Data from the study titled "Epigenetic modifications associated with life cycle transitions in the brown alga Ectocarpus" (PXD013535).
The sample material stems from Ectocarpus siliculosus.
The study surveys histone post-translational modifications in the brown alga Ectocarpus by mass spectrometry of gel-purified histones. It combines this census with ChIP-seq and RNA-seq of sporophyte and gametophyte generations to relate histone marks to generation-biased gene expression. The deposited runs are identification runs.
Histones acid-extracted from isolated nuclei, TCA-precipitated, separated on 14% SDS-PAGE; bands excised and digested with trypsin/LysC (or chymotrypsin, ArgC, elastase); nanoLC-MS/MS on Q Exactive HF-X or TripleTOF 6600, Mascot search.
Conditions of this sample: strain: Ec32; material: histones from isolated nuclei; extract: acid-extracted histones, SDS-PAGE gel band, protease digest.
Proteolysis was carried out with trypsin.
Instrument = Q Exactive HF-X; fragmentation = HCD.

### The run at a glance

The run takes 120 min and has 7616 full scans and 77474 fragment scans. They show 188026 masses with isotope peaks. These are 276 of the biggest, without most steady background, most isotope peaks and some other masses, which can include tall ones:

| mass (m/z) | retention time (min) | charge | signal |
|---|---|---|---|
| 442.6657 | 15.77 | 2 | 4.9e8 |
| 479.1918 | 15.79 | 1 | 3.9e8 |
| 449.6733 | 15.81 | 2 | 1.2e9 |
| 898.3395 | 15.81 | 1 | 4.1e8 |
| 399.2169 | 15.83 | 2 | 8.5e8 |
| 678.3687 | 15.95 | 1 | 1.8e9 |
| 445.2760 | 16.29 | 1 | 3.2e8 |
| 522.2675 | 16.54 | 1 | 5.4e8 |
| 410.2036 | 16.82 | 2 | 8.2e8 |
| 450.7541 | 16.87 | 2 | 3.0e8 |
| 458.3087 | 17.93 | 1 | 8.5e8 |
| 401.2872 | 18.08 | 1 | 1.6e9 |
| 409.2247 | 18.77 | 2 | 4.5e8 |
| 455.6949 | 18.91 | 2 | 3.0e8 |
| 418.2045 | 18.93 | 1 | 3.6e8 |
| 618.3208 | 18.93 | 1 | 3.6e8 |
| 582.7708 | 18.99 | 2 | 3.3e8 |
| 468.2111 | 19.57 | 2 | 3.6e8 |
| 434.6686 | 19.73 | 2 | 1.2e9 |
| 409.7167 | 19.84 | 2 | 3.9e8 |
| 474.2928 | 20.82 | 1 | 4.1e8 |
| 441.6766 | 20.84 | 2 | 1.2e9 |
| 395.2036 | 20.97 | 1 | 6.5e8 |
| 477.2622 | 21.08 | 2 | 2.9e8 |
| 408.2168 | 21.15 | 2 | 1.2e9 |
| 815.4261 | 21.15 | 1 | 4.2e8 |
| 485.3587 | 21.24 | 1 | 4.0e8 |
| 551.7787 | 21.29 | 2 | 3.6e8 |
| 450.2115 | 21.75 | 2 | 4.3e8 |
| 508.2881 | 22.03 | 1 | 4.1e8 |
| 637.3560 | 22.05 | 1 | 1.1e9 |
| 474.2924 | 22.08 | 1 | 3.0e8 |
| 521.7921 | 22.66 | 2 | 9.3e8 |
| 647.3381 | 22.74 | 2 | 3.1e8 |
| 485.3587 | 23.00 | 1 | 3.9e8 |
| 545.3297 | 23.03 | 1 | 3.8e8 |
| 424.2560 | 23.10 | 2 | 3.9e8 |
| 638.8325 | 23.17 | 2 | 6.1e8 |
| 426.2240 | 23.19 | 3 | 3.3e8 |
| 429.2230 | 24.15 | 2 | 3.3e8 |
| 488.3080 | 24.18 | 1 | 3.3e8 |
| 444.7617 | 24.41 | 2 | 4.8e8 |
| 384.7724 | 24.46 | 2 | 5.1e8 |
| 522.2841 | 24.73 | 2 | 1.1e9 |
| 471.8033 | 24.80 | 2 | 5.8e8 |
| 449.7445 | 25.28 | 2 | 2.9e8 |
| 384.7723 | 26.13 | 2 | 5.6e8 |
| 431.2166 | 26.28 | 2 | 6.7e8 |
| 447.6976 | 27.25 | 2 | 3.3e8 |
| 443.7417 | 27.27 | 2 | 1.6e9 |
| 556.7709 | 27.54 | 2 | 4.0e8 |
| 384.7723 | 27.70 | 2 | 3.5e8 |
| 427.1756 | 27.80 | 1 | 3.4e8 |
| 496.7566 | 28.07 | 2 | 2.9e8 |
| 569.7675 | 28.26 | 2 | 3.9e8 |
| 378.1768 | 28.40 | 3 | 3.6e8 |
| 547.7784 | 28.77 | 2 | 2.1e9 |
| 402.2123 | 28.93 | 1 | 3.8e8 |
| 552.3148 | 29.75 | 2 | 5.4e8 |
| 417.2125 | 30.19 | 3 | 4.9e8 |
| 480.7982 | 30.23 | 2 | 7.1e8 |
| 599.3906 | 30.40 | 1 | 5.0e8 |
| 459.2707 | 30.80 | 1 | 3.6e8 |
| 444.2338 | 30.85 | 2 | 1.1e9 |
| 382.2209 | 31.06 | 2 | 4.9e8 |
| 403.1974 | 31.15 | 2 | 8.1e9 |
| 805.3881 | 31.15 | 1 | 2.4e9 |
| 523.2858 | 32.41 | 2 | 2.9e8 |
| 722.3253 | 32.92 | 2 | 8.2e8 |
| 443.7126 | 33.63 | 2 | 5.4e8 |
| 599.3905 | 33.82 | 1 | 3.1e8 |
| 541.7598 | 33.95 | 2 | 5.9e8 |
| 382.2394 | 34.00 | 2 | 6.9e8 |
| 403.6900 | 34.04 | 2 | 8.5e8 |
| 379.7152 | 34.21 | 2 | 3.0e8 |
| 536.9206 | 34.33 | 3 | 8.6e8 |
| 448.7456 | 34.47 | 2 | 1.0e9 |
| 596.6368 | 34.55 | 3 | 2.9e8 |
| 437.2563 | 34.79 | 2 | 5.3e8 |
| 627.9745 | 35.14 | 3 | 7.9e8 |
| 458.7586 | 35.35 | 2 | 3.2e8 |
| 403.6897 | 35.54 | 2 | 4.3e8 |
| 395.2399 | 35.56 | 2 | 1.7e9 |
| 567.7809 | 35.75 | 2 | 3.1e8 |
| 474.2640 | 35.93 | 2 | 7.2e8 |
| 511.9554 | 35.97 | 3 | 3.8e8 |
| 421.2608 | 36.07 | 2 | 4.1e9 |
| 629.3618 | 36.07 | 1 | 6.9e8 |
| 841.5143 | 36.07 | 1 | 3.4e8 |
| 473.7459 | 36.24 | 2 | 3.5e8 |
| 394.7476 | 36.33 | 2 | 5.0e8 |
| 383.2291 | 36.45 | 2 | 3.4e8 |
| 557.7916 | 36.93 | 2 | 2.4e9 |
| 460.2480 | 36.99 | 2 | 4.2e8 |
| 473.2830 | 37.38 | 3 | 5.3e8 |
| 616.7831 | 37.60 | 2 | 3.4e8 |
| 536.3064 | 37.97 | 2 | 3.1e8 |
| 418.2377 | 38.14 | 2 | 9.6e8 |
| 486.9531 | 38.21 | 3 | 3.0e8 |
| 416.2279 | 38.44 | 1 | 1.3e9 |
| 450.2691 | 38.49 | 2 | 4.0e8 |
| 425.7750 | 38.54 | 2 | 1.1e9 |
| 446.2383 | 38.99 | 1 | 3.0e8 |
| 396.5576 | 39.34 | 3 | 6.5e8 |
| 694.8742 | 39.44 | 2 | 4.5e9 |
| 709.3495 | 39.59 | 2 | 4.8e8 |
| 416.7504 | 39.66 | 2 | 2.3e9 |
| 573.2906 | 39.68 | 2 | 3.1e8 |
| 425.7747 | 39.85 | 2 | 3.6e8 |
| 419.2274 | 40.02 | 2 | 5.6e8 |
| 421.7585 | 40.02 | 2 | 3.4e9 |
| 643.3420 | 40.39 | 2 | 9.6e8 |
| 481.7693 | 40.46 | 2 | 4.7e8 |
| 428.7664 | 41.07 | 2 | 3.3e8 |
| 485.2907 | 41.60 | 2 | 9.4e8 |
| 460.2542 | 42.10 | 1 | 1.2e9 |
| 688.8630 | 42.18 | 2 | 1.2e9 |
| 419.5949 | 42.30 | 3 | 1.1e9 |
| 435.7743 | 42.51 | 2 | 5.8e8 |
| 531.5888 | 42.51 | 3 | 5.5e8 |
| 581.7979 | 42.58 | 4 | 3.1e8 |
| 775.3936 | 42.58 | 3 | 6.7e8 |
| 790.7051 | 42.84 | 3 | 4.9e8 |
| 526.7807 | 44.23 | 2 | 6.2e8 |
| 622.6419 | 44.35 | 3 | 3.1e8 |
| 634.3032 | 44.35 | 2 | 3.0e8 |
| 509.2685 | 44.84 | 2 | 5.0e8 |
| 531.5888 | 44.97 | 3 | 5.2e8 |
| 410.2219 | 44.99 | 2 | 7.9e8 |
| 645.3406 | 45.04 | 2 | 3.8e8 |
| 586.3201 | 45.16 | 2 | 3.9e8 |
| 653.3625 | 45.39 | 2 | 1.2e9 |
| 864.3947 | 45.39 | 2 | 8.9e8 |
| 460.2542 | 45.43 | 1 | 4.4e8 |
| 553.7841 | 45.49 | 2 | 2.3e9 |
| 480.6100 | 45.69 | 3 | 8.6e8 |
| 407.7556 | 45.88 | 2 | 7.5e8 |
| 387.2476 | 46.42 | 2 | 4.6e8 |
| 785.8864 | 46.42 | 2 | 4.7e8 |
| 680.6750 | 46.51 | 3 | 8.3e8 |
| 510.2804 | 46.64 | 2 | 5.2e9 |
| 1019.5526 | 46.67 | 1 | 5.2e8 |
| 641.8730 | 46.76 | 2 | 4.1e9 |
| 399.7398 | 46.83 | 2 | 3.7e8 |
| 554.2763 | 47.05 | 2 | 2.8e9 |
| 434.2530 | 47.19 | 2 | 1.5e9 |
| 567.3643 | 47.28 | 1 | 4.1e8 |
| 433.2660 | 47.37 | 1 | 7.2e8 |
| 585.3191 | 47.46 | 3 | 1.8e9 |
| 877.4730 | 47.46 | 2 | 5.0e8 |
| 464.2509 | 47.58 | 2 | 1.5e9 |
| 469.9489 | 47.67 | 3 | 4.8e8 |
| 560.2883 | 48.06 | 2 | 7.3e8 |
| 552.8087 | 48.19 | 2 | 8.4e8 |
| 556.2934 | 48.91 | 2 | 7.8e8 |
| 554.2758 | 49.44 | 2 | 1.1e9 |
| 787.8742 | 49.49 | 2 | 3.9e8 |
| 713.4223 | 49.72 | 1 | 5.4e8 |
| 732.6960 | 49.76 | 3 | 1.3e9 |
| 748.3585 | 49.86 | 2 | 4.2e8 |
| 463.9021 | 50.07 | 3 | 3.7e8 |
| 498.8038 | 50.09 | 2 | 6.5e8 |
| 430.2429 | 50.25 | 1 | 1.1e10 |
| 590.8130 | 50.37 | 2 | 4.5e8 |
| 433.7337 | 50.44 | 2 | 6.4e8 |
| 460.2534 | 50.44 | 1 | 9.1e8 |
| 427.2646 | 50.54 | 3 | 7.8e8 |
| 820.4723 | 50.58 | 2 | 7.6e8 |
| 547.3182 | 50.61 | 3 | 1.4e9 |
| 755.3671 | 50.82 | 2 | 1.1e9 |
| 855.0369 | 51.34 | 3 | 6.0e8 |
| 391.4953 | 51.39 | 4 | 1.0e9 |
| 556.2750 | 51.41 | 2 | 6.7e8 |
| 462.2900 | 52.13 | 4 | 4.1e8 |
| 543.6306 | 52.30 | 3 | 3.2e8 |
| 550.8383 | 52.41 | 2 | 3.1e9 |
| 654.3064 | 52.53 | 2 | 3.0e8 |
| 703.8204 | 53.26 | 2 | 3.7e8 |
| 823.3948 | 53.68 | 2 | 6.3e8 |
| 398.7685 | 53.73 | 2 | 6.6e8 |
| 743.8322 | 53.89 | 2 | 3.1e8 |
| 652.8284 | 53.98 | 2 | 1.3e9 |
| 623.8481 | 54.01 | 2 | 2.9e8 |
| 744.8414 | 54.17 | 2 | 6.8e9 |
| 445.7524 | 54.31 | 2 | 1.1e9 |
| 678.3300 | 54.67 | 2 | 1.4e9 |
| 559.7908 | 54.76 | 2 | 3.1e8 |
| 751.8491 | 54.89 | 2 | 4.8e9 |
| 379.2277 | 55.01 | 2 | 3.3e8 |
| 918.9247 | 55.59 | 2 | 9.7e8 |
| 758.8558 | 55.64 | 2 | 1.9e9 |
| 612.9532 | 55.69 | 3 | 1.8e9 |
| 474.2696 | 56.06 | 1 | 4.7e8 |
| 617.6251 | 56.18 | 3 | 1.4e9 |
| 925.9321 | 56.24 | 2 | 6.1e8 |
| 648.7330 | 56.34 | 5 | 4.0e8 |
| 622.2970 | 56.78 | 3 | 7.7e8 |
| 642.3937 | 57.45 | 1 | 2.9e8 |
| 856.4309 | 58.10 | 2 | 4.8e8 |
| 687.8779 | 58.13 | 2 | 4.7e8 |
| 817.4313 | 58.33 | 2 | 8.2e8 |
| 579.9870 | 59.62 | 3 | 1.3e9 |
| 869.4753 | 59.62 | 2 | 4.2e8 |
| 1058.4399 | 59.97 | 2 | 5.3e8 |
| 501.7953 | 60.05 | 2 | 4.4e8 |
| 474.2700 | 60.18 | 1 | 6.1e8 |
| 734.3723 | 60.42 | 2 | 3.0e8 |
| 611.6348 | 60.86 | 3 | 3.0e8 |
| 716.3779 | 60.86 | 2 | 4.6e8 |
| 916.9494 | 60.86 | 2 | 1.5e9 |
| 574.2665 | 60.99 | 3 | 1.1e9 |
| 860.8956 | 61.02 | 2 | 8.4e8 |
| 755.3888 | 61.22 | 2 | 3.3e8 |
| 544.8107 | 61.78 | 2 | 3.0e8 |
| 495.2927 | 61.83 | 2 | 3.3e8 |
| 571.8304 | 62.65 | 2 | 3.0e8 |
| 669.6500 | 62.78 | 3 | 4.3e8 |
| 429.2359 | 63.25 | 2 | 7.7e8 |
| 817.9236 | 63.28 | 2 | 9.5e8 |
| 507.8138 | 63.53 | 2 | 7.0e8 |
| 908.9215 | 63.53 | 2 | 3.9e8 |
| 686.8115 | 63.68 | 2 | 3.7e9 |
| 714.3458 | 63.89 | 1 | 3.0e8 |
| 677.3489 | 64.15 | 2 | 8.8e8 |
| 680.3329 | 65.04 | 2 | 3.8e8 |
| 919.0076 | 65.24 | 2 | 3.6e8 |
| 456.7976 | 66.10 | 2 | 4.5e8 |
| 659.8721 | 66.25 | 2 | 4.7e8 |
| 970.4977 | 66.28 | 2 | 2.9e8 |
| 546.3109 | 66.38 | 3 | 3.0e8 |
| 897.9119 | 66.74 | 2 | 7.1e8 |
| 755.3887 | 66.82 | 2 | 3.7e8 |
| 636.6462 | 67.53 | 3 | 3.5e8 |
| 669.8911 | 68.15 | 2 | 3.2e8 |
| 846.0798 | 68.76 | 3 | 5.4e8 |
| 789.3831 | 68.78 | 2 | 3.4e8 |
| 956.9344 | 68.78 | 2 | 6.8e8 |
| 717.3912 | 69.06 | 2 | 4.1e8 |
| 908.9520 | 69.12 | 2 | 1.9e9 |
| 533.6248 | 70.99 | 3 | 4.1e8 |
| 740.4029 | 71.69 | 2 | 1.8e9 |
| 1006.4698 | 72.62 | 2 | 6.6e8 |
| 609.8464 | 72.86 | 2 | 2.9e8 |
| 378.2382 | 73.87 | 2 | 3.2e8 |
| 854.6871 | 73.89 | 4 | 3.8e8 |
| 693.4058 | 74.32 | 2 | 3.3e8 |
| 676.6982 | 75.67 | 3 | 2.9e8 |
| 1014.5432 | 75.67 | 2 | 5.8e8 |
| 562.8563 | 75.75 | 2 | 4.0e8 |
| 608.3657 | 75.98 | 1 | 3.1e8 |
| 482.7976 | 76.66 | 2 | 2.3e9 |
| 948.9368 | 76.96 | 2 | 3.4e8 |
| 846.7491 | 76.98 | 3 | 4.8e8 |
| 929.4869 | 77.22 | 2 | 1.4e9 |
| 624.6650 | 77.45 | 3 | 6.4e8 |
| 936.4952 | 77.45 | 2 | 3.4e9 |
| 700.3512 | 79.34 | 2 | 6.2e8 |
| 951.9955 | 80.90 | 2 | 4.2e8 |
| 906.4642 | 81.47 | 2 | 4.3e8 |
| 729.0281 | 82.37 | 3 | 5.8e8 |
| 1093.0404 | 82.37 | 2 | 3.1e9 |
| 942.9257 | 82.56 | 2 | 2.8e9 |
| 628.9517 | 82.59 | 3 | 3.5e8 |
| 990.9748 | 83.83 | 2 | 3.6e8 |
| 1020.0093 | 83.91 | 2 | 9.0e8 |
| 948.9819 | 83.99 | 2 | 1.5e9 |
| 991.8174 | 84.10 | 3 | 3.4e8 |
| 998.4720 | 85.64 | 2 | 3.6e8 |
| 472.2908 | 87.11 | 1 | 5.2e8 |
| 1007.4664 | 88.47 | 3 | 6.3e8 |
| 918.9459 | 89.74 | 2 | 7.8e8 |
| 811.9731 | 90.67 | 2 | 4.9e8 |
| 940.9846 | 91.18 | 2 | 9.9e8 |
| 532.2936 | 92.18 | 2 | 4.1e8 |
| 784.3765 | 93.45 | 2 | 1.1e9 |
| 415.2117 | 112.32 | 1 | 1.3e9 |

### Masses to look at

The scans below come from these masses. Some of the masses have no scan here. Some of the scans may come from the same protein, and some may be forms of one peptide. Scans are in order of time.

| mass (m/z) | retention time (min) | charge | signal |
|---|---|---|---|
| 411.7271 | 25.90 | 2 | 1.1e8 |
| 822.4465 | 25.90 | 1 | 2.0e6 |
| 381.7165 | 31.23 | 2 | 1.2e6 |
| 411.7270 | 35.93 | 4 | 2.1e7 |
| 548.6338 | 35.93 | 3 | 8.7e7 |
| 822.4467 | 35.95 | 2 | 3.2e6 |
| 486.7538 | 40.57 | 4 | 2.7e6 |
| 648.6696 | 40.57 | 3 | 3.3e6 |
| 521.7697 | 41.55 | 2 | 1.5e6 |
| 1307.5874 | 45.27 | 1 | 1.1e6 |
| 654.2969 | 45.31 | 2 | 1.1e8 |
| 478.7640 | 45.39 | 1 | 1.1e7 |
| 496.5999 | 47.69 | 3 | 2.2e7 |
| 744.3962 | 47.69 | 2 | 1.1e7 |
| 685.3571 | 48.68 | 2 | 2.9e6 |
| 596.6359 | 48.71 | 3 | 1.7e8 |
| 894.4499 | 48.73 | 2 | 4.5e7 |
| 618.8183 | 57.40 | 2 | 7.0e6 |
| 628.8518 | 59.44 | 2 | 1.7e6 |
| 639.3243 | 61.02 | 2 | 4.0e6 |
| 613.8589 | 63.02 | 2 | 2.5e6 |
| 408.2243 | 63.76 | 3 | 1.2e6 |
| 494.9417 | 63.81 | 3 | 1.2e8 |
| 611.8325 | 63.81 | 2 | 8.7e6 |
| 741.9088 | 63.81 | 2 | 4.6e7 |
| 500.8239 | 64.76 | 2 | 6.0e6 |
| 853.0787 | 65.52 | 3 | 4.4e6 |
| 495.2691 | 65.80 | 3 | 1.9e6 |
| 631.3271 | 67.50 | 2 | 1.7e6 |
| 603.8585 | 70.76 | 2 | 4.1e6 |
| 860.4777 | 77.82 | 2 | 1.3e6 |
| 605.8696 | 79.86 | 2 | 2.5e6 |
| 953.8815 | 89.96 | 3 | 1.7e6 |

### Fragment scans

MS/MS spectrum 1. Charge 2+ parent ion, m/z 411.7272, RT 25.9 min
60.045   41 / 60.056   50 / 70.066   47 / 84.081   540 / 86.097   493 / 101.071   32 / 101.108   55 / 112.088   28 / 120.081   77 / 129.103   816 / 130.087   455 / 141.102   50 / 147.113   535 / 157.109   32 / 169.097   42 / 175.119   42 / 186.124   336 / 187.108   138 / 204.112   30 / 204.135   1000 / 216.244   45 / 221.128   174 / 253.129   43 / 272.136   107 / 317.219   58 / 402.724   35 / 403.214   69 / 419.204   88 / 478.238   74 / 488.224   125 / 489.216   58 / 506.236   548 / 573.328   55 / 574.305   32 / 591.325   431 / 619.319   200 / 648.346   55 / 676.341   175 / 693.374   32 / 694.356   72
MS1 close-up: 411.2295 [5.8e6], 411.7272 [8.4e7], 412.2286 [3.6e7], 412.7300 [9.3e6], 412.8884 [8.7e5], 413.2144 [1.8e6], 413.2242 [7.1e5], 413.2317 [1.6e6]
Potential peptides: {"RDFSIGK": 0.99}
Protein: Photosystem I reaction center subunit II (psaD, D1J785)
Labelled peaks:
60.045 → Imm-S
84.081 → Imm-K-NH3
86.097 → Imm-L/I
101.108 → Imm-K
112.088 → Imm-R-NH3
120.081 → Imm-F
129.103 → y1-H2O
130.087 → y1-NH3
147.113 → y1
186.124 → y2-H2O
187.108 → y2-NH3
204.135 → y2
272.136 → b2
317.219 → y3
402.724 → parent-H2O²⁺
403.214 → parent-NH3²⁺
419.204 → b3
478.238 → a4
488.224 → b4-H2O
506.236 → b4
591.325 → a5
619.319 → b5
648.346 → a6
676.341 → b6

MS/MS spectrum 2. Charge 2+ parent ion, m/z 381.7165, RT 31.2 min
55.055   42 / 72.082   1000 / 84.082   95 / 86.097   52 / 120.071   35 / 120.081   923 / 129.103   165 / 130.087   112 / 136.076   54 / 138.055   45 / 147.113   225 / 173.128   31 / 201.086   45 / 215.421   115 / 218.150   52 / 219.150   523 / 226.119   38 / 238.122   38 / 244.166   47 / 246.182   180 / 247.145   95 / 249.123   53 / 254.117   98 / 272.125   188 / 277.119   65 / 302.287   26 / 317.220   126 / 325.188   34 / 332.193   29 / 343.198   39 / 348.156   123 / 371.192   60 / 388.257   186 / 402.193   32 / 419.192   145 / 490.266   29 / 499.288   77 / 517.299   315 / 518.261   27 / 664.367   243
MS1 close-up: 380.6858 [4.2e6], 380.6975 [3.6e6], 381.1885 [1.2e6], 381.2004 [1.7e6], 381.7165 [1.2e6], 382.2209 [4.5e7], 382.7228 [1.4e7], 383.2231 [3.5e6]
Potential peptides: no reliable match
Seems to contain ions of: VFEAAVK (2+, m/z 382.22): y1 147.113, y2 246.182, b2 247.145, y3 317.220, y4 388.257, y5 517.299, b5 518.261, y6 664.367

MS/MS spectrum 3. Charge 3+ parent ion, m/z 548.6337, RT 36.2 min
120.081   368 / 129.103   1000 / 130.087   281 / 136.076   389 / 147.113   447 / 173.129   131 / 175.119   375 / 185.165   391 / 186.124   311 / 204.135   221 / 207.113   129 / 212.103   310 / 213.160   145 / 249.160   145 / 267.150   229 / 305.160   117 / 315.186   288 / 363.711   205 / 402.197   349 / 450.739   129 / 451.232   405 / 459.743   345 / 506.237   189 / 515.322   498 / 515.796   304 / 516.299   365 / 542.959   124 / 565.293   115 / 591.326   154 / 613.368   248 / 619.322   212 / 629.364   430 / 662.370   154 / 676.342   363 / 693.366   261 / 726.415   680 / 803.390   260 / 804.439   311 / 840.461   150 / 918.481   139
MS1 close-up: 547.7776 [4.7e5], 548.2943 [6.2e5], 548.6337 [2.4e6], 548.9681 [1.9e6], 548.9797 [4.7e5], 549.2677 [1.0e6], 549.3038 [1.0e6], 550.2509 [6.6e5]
Relative to scan 1, the neutral mass is about 821.44 Da heavier. The peaks in common include that scan's b4, b5, b6 and y1.
Potential peptides: {"RDFSIGKNPNPASIK": 0.99}
Protein: Photosystem I reaction center subunit II (psaD, D1J785)
Labelled peaks:
120.081 → Imm-F
129.103 → y1-H2O
130.087 → y1-NH3
147.113 → y1
186.124 → int(GK)
212.103 → int(NP)
249.160 → y5-H2O²⁺
315.186 → y6²⁺
363.711 → y7²⁺
450.739 → b8-H2O²⁺
451.232 → b8-NH3²⁺
459.743 → b8²⁺
506.237 → b4
515.322 → y5
542.959 → parent-NH3³⁺
565.293 → b10²⁺
591.326 → a5
619.322 → b5
629.364 → y6
676.342 → b6
726.415 → y7
804.439 → b7
840.461 → y8
918.481 → b8

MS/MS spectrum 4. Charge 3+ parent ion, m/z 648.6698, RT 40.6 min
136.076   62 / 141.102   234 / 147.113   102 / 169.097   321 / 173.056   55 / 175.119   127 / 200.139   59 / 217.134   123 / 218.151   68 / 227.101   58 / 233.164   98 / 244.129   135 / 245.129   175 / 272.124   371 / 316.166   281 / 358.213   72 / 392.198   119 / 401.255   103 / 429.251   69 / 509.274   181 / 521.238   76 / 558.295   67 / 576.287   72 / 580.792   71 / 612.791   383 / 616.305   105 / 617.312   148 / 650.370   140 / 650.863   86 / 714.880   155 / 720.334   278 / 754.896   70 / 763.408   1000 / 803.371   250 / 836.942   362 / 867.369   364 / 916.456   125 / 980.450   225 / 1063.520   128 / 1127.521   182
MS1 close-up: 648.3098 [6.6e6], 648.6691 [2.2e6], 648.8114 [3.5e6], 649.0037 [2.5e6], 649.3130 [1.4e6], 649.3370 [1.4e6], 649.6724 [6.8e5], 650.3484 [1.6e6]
Potential peptides: {"DGVFPETSNEGRVPVGKR": 0.90}
Protein: Photosystem I reaction center subunit II (psaD, D1J785)
Labelled peaks:
173.056 → b2
175.119 → y1
244.129 → a3
272.124 → b3
558.295 → y15³⁺
714.880 → y13²⁺
754.896 → y14-NH3²⁺
763.408 → y14²⁺
836.942 → y15²⁺

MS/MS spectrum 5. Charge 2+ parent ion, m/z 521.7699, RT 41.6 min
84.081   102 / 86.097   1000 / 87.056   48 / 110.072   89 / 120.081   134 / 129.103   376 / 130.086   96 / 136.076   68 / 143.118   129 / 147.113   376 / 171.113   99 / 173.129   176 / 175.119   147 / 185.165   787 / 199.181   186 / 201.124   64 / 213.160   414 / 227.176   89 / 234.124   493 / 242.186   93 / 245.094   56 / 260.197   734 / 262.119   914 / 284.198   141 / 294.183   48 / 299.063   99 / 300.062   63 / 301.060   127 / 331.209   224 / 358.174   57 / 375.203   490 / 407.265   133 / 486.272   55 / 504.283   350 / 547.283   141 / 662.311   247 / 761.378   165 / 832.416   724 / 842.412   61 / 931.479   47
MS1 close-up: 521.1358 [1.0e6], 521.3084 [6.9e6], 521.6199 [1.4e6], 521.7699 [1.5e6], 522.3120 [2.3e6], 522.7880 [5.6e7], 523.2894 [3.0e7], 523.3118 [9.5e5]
Potential peptides: {"SLNVQYYR": 0.40, "TVHSNGGKDK": 0.05}
Different peptides fit this precursor.
Protein: Uncharacterized protein (Esi_0007_0072, D8LS12), if the peptide is right
Labelled peaks (first sequence):
86.097 → Imm-L/I
87.056 → Imm-N
136.076 → Imm-Y
173.129 → a2
175.119 → y1
201.124 → b2
842.412 → y6

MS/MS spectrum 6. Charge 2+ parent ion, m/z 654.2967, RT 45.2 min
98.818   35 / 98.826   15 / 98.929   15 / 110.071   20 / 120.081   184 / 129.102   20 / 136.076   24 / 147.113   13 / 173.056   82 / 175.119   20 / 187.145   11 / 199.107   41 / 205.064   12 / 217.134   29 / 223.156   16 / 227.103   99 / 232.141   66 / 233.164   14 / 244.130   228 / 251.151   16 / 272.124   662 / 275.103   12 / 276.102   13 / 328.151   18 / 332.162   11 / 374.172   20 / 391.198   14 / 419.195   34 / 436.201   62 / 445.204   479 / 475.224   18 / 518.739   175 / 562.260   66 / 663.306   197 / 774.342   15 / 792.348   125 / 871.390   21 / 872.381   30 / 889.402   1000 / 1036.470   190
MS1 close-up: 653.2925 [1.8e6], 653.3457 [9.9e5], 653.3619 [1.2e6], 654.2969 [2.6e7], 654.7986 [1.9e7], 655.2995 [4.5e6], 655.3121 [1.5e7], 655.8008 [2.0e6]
Relative to scan 4, the neutral mass is about 636.41 Da lighter. Shared peaks include that scan's b2, b3 and y1. Shifted by that mass, divided by the ion's charge: that scan's y14²⁺ to 445.204 (y8²⁺ here), y15²⁺ to 518.739 (y9²⁺ here).
Potential peptides: {"DGVFPETSNEGR": 0.99}
Protein: Photosystem I reaction center subunit II (psaD, D1J785)
Labelled peaks:
120.081 → Imm-F
173.056 → b2
175.119 → y1
199.107 → int(PE-CO)
227.103 → int(PE)
232.141 → y2
244.130 → a3
272.124 → b3
328.151 → int(PET)
374.172 → int(FPE)
391.198 → a4
419.195 → b4
436.201 → y8-H2O²⁺
445.204 → y8²⁺
475.224 → y4
518.739 → y9²⁺
562.260 → y5
663.306 → y6
774.342 → y7-H2O
792.348 → y7
871.390 → y8-H2O
872.381 → y8-NH3
889.402 → y8
1036.470 → y9

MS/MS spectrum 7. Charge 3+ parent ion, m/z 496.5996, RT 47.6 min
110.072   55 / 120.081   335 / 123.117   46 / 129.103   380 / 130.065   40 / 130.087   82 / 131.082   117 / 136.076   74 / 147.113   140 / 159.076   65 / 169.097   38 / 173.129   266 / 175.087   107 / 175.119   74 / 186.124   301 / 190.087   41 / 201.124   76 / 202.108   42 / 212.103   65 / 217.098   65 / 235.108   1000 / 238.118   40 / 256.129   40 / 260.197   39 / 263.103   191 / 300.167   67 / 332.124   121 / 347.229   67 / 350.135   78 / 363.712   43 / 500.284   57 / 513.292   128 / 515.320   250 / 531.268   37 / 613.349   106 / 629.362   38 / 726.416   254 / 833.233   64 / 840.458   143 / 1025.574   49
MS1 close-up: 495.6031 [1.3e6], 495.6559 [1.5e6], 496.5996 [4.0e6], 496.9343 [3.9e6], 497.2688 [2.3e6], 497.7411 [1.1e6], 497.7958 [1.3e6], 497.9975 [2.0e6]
Compared with scan 3, this peptide measures about 156.10 Da lighter. Shared peaks include that scan's y1, y5, y6, y7, y7²⁺ and y8. Shifted by that mass: scan 3's b4 to 350.135 (b3 here).
Potential peptides: {"DFSIGKNPNPASIK": 0.99}
Protein: Photosystem I reaction center subunit II (psaD, D1J785)
Labelled peaks:
120.081 → Imm-F
129.103 → y1-H2O
130.087 → y1-NH3
131.082 → int(AS-CO)
147.113 → y1
159.076 → int(AS)
169.097 → int(PA)
186.124 → int(GK)
201.124 → y4-NH3²⁺
212.103 → int(NP)
235.108 → a2
238.118 → int(PAS-H2O)
256.129 → int(PAS)
260.197 → y2
263.103 → b2
300.167 → int(GKN)
332.124 → b3-H2O
347.229 → y3
350.135 → b3
363.712 → y7²⁺
513.292 → y10²⁺
515.320 → y5
613.349 → y12²⁺
629.362 → y6
726.416 → y7
840.458 → y8
1025.574 → y10

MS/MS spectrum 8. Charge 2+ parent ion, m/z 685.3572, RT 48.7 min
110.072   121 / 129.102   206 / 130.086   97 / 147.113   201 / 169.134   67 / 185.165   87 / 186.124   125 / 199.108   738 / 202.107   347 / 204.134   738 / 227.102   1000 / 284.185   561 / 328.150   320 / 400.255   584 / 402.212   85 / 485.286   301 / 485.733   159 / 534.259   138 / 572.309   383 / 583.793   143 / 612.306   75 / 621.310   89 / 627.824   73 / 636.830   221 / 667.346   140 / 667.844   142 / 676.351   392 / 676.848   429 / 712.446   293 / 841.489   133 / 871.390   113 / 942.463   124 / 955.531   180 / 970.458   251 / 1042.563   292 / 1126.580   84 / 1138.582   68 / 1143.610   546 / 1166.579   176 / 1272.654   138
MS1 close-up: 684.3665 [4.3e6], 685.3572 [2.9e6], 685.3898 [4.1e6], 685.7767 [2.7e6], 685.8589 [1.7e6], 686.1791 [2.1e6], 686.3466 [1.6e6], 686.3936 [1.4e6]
Potential peptides: {"PETSNEGRVPVGK": 0.99}
Protein: Photosystem I reaction center subunit II (psaD, D1J785)
Labelled peaks:
129.102 → y1-H2O
130.086 → y1-NH3
147.113 → y1
186.124 → y2-H2O
199.108 → a2
204.134 → y2
227.102 → b2
328.150 → b3
400.255 → y4
485.733 → b9²⁺
534.259 → b10²⁺
572.309 → y11²⁺
583.793 → b11²⁺
612.306 → b12²⁺
627.824 → y12-H2O²⁺
636.830 → y12²⁺
676.351 → parent-H2O²⁺
676.848 → parent-NH3²⁺
712.446 → y7
841.489 → y8
871.390 → b8
942.463 → a9
955.531 → y9
970.458 → b9
1042.563 → y10
1126.580 → y11-NH3
1138.582 → a11
1143.610 → y11
1166.579 → b11
1272.654 → y12

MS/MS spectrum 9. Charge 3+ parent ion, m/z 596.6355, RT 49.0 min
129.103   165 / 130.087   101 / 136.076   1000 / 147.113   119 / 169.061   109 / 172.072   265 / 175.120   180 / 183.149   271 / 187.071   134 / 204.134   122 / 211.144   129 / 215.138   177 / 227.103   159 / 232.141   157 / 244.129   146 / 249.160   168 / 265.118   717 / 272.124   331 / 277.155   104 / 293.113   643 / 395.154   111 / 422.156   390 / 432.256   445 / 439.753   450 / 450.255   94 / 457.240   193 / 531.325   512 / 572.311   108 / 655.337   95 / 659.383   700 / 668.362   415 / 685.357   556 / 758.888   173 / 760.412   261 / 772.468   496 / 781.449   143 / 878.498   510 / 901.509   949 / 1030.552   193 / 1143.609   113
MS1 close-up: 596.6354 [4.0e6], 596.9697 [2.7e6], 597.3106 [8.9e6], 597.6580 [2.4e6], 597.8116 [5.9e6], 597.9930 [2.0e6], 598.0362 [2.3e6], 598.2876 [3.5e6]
Compared with scan 4, the neutral mass is about 156.10 Da lighter. The peaks in common include that scan's b3. Shifted by that mass, divided by the ion's charge: scan 4's y14²⁺ to 685.357 (y13²⁺ here), y15²⁺ to 758.888 (y14²⁺ here).
Potential peptides: {"DGVFPETSNEGRVPVGK": 0.90}
Protein: Photosystem I reaction center subunit II (psaD, D1J785)
Labelled peaks:
129.103 → y1-H2O
130.087 → y1-NH3
147.113 → y1
204.134 → y2
244.129 → a3
272.124 → b3
572.311 → y11²⁺
685.357 → y13²⁺
758.888 → y14²⁺
1143.609 → y11
Further peaks fit a co-eluting peptide: YEELQVTVGR (2+, m/z 597.31): y1 175.120, y2 232.141, b2 293.113, b3 422.156, y4 432.256, y5 531.325, y6 659.383, y7 772.468, y8 901.509, y9 1030.552

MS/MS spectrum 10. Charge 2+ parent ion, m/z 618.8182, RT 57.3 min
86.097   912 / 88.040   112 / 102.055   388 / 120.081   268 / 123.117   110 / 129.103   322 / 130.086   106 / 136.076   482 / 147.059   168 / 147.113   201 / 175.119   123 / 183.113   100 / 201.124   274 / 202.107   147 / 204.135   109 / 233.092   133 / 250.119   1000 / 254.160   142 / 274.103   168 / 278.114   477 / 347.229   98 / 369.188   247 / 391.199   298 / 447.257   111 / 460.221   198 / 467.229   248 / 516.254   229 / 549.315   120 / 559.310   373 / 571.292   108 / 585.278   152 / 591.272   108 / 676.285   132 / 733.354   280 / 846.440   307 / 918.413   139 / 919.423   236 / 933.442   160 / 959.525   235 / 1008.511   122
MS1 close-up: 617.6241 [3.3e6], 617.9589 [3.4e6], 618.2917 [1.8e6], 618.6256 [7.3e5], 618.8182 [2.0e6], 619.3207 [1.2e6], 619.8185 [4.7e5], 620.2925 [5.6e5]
Potential peptides: no peptide assigned

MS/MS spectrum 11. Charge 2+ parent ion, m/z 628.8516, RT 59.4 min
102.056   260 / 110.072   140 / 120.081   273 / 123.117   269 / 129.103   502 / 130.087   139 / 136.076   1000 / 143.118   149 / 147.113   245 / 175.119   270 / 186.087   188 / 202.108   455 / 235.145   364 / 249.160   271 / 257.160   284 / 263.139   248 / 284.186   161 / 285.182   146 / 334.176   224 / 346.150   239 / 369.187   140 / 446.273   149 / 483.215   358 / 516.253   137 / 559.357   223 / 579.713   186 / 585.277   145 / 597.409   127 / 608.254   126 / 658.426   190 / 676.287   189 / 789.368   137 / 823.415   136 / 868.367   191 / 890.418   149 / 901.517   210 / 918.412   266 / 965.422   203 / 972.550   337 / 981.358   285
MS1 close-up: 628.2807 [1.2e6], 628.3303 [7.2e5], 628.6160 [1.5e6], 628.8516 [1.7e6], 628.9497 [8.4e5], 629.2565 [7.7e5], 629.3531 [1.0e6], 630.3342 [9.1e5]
Potential peptides: {"AGGVANEVIASIR": 0.99}
Protein: Uncharacterized protein (Esi_0007_0072, D8LS12)
Labelled peaks:
102.056 → Imm-E
175.119 → y1
186.087 → b3
446.273 → y4
559.357 → y5
658.426 → y6
901.517 → y8
972.550 → y9

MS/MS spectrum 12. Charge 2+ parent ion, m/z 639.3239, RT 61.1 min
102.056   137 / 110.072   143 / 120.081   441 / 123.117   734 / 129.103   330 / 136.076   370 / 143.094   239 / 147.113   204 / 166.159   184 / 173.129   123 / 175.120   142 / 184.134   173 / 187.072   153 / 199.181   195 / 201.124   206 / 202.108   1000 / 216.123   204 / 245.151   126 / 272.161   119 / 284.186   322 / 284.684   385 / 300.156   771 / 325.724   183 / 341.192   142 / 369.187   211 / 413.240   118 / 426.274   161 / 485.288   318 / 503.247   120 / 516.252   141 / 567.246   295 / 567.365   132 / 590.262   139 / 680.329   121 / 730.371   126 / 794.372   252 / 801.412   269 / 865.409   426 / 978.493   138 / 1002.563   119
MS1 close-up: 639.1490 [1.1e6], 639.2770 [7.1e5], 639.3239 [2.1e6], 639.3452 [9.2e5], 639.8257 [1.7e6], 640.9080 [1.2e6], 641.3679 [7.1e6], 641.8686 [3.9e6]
Potential peptides: {"ADLLANIAM[+15.9949]DSK": 0.99}
Protein: Ribonuclease H (Esi_0039_0081, D7FZY9)
Labelled peaks:
129.103 → y1-H2O
147.113 → y1
187.072 → b2
272.161 → a3
300.156 → b3
413.240 → b4
503.247 → y5-CH4SO
567.246 → y5
680.329 → y6
730.371 → y7-CH4SO
794.372 → y7
801.412 → y8-CH4SO
865.409 → y8
978.493 → y9

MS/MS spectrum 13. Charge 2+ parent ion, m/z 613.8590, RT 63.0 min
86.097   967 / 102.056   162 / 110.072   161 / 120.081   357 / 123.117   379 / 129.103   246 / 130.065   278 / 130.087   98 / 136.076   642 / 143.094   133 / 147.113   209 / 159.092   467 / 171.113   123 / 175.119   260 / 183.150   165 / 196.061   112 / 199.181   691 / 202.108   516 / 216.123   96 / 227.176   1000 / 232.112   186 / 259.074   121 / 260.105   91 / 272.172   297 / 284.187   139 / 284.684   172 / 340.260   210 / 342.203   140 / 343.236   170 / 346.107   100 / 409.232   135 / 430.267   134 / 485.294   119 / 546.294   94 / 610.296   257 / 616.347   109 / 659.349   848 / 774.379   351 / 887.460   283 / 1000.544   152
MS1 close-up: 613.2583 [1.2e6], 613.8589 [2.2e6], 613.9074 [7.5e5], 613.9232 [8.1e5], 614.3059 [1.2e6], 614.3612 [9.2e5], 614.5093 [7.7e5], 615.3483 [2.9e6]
Potential peptides: {"LLILDPTSQAR": 0.99}
Protein: signal-recognition-particle GTPase (PFfh, D8LN22)
Labelled peaks:
86.097 → Imm-L/I
175.119 → y1
199.181 → a2
227.176 → b2
340.260 → b3
342.203 → int(ILD)
659.349 → y6
774.379 → y7
887.460 → y8
1000.544 → y9

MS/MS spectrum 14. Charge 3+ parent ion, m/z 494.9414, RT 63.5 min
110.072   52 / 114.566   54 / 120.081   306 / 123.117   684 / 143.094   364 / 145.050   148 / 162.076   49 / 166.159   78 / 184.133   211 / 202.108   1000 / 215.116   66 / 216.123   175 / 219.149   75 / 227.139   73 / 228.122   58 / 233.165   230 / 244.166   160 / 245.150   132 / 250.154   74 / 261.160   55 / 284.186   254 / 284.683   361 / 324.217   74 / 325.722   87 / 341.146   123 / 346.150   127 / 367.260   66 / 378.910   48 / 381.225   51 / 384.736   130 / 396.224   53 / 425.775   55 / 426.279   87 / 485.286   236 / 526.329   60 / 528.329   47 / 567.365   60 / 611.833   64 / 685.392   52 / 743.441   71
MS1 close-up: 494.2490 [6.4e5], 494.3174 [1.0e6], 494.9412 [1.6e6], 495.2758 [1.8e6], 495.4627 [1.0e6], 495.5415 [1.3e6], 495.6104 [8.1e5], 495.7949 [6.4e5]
Potential peptides: {"IFPGGEIQFLHPK": 0.90}
Protein: Photosystem I reaction center subunit II (psaD, D1J785)
Labelled peaks:
110.072 → Imm-H
120.081 → Imm-F
227.139 → y2-NH3
233.165 → a2
244.166 → y2
261.160 → b2
381.225 → y3
611.833 → y11²⁺

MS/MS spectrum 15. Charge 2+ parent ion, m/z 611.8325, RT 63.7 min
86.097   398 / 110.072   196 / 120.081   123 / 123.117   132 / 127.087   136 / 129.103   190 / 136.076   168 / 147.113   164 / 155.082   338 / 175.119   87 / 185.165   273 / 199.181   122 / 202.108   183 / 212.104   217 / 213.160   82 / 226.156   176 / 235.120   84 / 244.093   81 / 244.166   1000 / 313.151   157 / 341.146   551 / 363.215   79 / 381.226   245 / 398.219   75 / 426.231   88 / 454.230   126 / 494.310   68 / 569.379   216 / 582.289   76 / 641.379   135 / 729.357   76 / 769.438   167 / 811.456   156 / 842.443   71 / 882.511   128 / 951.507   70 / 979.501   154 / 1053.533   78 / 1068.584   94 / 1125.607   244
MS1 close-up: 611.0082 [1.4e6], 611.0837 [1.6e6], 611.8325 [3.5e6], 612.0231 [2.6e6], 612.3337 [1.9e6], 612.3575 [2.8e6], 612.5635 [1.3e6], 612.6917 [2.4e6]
Potential peptides: {"PGGEIQFLHPK": 0.99}
Protein: Photosystem I reaction center subunit II (psaD, D1J785)
Labelled peaks:
86.097 → Imm-L/I
110.072 → Imm-H
120.081 → Imm-F
127.087 → a2
129.103 → y1-H2O
147.113 → y1
155.082 → b2
212.104 → b3
226.156 → y2-H2O
235.120 → int(HP)
244.093 → int(GGE)
244.166 → y2
313.151 → a4
341.146 → b4
363.215 → y3-H2O
381.226 → y3
398.219 → int(FLH)
454.230 → b5
494.310 → y4
582.289 → b6
641.379 → y5
729.357 → b7
769.438 → y6
842.443 → b8
951.507 → a9
979.501 → b9
1068.584 → y9
1125.607 → y10

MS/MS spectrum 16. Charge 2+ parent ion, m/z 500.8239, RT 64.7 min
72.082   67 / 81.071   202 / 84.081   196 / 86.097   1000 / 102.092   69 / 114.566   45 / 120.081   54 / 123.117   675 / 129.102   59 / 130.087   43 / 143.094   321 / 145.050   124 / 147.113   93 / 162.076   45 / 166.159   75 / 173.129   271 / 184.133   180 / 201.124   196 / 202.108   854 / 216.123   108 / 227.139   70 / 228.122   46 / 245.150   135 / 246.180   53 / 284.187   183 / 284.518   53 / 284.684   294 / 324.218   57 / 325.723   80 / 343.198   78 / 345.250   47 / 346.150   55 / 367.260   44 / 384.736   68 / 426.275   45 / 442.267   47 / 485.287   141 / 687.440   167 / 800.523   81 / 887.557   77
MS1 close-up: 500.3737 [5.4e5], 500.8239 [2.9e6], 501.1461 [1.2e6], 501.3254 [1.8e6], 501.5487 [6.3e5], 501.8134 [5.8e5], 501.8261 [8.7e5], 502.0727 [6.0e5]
Potential peptides: {"LSITQLVVK": 0.99}
Protein: Ribonuclease H (Esi_0039_0081, D7FZY9)
Labelled peaks:
72.082 → Imm-V
84.081 → Imm-K-NH3
86.097 → Imm-L/I
129.102 → y1-H2O
130.087 → y1-NH3
147.113 → y1
173.129 → a2
201.124 → b2
246.180 → y2
343.198 → int(ITQ)
345.250 → y3
442.267 → int(TQLV)
687.440 → y6
800.523 → y7
887.557 → y8

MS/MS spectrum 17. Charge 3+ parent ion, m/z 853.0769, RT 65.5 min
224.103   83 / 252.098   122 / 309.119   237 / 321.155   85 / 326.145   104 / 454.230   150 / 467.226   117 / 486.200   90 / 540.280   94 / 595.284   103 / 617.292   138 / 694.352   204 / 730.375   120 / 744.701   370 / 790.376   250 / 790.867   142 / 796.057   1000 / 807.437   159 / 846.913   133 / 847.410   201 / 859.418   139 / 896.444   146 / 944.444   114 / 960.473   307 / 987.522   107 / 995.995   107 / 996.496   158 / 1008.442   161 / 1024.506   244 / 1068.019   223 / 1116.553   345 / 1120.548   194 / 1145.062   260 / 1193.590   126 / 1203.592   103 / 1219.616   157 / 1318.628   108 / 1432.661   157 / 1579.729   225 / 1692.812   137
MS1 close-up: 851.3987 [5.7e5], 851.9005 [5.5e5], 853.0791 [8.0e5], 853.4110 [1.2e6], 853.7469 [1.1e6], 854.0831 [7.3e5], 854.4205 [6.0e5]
Potential peptides: {"GNPGPSGAGAVIFNDSEKELYSGYK": 0.99}
Protein: Ribonuclease H (Esi_0039_0081, D7FZY9)
Labelled peaks:
252.098 → b3-NH3
309.119 → b4-NH3
326.145 → b4
454.230 → y4
467.226 → int(PGPSGA)
617.292 → y5
730.375 → y6
790.376 → y13²⁺
796.057 → y23³⁺
846.913 → y14²⁺
847.410 → parent-NH3³⁺
859.418 → y7
896.444 → y15²⁺
960.473 → y17²⁺
987.522 → y8
995.995 → y18²⁺
996.496 → y18²⁺ iso1
1024.506 → y19²⁺
1068.019 → y20²⁺
1116.553 → y9
1145.062 → y22²⁺
1193.590 → y23²⁺
1203.592 → y10
1318.628 → y11
1432.661 → y12
1579.729 → y13
1692.812 → y14

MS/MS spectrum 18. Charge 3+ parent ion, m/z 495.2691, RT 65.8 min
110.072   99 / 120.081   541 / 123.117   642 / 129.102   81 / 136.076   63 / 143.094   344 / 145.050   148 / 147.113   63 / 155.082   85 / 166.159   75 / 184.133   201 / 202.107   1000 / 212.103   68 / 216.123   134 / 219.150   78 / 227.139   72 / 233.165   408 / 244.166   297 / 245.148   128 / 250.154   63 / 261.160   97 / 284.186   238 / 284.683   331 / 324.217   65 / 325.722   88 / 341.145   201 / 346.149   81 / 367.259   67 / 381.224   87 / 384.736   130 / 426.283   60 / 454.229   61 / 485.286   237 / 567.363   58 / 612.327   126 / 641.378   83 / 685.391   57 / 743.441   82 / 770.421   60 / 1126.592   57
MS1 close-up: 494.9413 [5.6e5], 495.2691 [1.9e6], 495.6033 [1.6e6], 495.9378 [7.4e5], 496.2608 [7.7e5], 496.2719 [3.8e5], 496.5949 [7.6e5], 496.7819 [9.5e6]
Against scan 14, the neutral mass is about 0.98 Da heavier. The peaks in common include that scan's b2, y2 and y3. Shifted by that mass, divided by the ion's charge: scan 14's y11²⁺ to 612.327.
Potential peptides: {"IFPGGEIQ[+0.9840]FLHPK": 0.99}
Protein: Photosystem I reaction center subunit II (psaD, D1J785)
Labelled peaks:
110.072 → Imm-H
120.081 → Imm-F
129.102 → y1-H2O
147.113 → y1
212.103 → int(PGG)
227.139 → y2-NH3
233.165 → a2
244.166 → y2
261.160 → b2
341.145 → int(PGGE)
381.224 → y3
454.229 → int(PGGEI)
612.327 → y11²⁺
641.378 → y5
770.421 → y6
1126.592 → y10

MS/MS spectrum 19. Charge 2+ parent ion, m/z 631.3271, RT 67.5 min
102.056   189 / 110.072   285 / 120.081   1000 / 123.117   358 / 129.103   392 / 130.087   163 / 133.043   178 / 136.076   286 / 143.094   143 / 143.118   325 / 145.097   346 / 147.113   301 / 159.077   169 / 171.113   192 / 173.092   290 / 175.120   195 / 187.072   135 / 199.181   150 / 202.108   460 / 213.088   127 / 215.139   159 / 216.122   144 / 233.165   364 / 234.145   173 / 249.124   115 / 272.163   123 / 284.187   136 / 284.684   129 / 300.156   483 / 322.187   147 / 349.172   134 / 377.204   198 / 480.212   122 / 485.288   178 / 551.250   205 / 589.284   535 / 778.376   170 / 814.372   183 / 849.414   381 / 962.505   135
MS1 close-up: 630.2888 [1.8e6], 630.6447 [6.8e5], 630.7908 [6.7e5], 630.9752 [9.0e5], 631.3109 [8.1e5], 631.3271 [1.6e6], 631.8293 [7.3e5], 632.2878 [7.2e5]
Compared with scan 12, the neutral mass is about 15.99 Da lighter. Recurring here: that scan's b2, b3 and y1. Moved by the same mass: scan 12's y5 to 551.250, y7 to 778.376, y8 to 849.414, y9 to 962.505.
Potential peptides: {"ADLLANIAMDSK": 0.99}
Protein: Ribonuclease H (Esi_0039_0081, D7FZY9)
Labelled peaks:
129.103 → y1-H2O
130.087 → y1-NH3
147.113 → y1
159.077 → a2
187.072 → b2
234.145 → y2
272.163 → a3
300.156 → b3
349.172 → y3
480.212 → y4
551.250 → y5
778.376 → y7
849.414 → y8
962.505 → y9

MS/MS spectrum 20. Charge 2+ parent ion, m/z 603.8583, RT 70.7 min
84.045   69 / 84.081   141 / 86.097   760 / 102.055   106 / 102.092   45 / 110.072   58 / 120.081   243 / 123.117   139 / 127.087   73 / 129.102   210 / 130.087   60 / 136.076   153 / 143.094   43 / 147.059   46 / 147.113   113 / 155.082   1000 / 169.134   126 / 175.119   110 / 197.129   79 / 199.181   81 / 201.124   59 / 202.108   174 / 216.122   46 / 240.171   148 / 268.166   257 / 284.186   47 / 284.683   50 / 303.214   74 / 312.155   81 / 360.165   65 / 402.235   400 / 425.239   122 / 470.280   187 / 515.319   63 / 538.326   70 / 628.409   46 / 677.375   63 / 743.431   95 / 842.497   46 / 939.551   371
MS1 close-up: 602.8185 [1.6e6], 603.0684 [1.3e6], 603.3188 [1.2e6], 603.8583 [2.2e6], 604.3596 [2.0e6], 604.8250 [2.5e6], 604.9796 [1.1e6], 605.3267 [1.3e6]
Potential peptides: {"PGIPVDLLPSAK": 0.99}
Protein: Ribosome biogenesis regulatory protein (Esi_0017_0148, D7FMN3)
Labelled peaks:
84.081 → Imm-K-NH3
86.097 → Imm-L/I
127.087 → a2
129.102 → y1-H2O
130.087 → y1-NH3
147.113 → y1
155.082 → b2
169.134 → int(PV-CO)
197.129 → int(PV)
201.124 → y2-NH3
240.171 → a3
268.166 → b3
312.155 → int(PVD)
402.235 → y4
425.239 → int(IPVD)
470.280 → y9²⁺
515.319 → y5
538.326 → int(PVDLL)
628.409 → y6
743.431 → y7
842.497 → y8
939.551 → y9

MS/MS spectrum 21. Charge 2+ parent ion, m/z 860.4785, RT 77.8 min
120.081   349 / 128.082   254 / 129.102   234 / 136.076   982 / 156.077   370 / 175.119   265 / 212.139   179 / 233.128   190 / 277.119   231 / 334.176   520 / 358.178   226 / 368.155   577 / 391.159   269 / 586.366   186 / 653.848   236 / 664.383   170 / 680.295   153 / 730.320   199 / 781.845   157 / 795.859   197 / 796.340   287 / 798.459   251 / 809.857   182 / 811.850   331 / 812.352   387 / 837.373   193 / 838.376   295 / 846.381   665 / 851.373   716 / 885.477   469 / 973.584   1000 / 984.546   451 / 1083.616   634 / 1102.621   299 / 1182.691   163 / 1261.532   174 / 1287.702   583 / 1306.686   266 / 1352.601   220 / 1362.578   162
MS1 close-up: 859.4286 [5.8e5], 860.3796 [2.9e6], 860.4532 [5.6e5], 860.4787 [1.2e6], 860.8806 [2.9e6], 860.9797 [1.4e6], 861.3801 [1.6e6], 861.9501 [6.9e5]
Potential peptides: {"IGYVGQEPVLFAGTIR": 0.90}
Protein: Uncharacterized protein (Esi_0007_0072, D8LS12)
Labelled peaks:
120.081 → Imm-F
136.076 → Imm-Y
175.119 → y1
334.176 → b3
664.383 → y6
973.584 → y9
1102.621 → y10
1287.702 → y12
Further peaks fit a co-eluting peptide: FENFVVVSPDVGGVVR (2+, m/z 860.46): b2 277.119, b3 391.159, y6 586.366, y9 885.477, y10 984.546, y11 1083.616

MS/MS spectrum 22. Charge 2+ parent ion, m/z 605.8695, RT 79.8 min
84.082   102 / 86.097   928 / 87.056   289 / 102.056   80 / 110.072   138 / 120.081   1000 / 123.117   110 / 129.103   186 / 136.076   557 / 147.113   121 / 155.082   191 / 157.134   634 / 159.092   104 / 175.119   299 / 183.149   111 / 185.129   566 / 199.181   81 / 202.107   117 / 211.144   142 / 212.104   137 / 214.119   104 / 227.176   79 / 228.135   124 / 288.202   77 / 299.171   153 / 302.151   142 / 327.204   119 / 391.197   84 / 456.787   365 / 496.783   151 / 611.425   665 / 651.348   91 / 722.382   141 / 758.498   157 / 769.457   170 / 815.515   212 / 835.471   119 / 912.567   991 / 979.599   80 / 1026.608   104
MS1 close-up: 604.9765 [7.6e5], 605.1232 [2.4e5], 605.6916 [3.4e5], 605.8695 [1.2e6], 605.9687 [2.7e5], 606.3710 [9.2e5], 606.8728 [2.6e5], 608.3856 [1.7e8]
Potential peptides: {"ALNPGFPILLR": 0.99}
Protein: Ribosomal protein/NADH dehydrogenase domain-containing protein (Esi_0073_0112, D7G6C8)
Labelled peaks:
86.097 → Imm-L/I
87.056 → Imm-N
120.081 → Imm-F
155.082 → int(PG)
157.134 → a2
175.119 → y1
183.149 → int(PI-CO)
185.129 → b2
199.181 → int(IL-CO)
211.144 → int(PI)
212.104 → int(NP)
227.176 → int(IL)
228.135 → int(LN)
288.202 → y2
299.171 → b3
302.151 → int(PGF)
456.787 → y8²⁺
611.425 → y5
758.498 → y6
815.515 → y7
912.567 → y8
1026.608 → y9

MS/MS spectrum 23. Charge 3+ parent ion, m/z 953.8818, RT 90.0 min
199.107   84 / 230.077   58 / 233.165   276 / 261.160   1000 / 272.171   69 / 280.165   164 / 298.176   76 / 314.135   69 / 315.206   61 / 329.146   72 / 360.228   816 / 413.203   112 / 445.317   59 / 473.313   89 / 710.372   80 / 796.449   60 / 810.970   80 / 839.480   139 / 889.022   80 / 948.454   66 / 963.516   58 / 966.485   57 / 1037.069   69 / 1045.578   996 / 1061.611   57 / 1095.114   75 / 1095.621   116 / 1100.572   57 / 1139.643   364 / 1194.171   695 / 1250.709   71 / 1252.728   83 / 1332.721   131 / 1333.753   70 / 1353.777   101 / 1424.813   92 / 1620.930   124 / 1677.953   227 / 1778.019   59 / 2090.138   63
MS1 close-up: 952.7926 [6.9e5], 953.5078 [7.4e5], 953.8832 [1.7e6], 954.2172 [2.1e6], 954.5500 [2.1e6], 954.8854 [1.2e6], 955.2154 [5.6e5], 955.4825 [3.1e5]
Potential peptides: {"LFVLPTVPSEVGPVATLPAKEESILPR": 0.99}
Protein: Ribosome biogenesis regulatory protein (Esi_0017_0148, D7FMN3)
Labelled peaks:
199.107 → int(PT)
233.165 → a2
261.160 → b2
272.171 → y2
280.165 → int(PTV-H2O)
298.176 → int(PTV)
314.135 → int(PSE)
360.228 → b3
413.203 → int(VPSE)
445.317 → a4
473.313 → b4
810.970 → y15²⁺
839.480 → y16²⁺
889.022 → y17²⁺
1037.069 → y20-NH3²⁺
1045.578 → y20²⁺
1095.114 → y21²⁺
1095.621 → y21²⁺ iso1
1139.643 → y10
1194.171 → y23²⁺
1250.709 → y24²⁺
1252.728 → y11
1353.777 → y12
1424.813 → y13
1620.930 → y15
1677.953 → y16
2090.138 → y20

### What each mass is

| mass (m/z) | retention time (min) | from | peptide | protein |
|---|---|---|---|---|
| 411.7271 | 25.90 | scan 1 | RDFSIGK | psaD |
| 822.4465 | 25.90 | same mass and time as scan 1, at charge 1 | RDFSIGK | psaD |
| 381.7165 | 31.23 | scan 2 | unassigned | - |
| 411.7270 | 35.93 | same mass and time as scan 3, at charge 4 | RDFSIGKNPNPASIK | psaD |
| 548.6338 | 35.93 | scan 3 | RDFSIGKNPNPASIK | psaD |
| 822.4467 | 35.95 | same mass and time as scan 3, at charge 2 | RDFSIGKNPNPASIK | psaD |
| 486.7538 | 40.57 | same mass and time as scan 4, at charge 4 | DGVFPETSNEGRVPVGKR | psaD |
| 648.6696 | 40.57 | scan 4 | DGVFPETSNEGRVPVGKR | psaD |
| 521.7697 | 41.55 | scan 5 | SLNVQYYR (only a guess) | Uncharacterized protein (D8LS12), if the peptide is right |
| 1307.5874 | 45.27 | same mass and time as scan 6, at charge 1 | DGVFPETSNEGR | psaD |
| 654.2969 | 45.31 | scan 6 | DGVFPETSNEGR | psaD |
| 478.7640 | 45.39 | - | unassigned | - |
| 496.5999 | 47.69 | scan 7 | DFSIGKNPNPASIK | psaD |
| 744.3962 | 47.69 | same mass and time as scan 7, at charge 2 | DFSIGKNPNPASIK | psaD |
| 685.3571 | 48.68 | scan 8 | PETSNEGRVPVGK | psaD |
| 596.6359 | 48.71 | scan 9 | DGVFPETSNEGRVPVGK | psaD |
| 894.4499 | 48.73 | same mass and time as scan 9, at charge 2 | DGVFPETSNEGRVPVGK | psaD |
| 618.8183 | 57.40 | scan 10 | unassigned | - |
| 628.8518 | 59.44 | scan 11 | AGGVANEVIASIR | Uncharacterized protein (D8LS12) |
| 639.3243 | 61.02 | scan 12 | ADLLANIAM[+15.9949]DSK | Ribonuclease H (D7FZY9) |
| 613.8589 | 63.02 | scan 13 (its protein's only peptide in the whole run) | LLILDPTSQAR | PFfh (rests on one peptide) |
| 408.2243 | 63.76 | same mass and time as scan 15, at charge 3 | PGGEIQFLHPK | psaD |
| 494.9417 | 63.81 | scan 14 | IFPGGEIQFLHPK | psaD |
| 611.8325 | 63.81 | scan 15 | PGGEIQFLHPK | psaD |
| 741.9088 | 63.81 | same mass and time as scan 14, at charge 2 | IFPGGEIQFLHPK | psaD |
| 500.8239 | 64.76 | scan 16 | LSITQLVVK | Ribonuclease H (D7FZY9) |
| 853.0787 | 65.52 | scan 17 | GNPGPSGAGAVIFNDSEKELYSGYK | Ribonuclease H (D7FZY9) |
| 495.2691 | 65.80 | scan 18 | IFPGGEIQ[+0.9840]FLHPK | psaD |
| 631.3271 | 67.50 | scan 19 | ADLLANIAMDSK | Ribonuclease H (D7FZY9) |
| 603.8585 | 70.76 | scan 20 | PGIPVDLLPSAK | Ribosome biogenesis regulatory protein (D7FMN3) |
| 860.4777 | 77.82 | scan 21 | IGYVGQEPVLFAGTIR | Uncharacterized protein (D8LS12) |
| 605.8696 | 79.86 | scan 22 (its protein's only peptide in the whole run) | ALNPGFPILLR | Ribosomal protein/NADH dehydrogenase domain-containing protein (D7G6C8) (rests on one peptide) |
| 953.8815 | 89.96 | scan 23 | LFVLPTVPSEVGPVATLPAKEESILPR | Ribosome biogenesis regulatory protein (D7FMN3) |

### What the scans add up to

- Scans 1, 3, 4, 6, 7, 8, 9, 14, 15 and 18: 9 peptides of Photosystem I reaction center subunit II (psaD, D1J785). These scans cover residues 86-130 of its 132 residues.
- Scans 11 and 21: 2 peptides of Uncharacterized protein (Esi_0007_0072, D8LS12). These scans cover residues 249-261 and 477-492 of its 1237 residues. Scan 5 may belong here too.
- Scans 12, 16, 17 and 19: 3 peptides of Ribonuclease H (Esi_0039_0081, D7FZY9). These scans cover residues 56-80, 106-114 and 166-177 of its 523 residues.
- Scans 20 and 23: 2 peptides of Ribosome biogenesis regulatory protein (Esi_0017_0148, D7FMN3). These scans cover residues 73-99 and 201-212 of its 343 residues.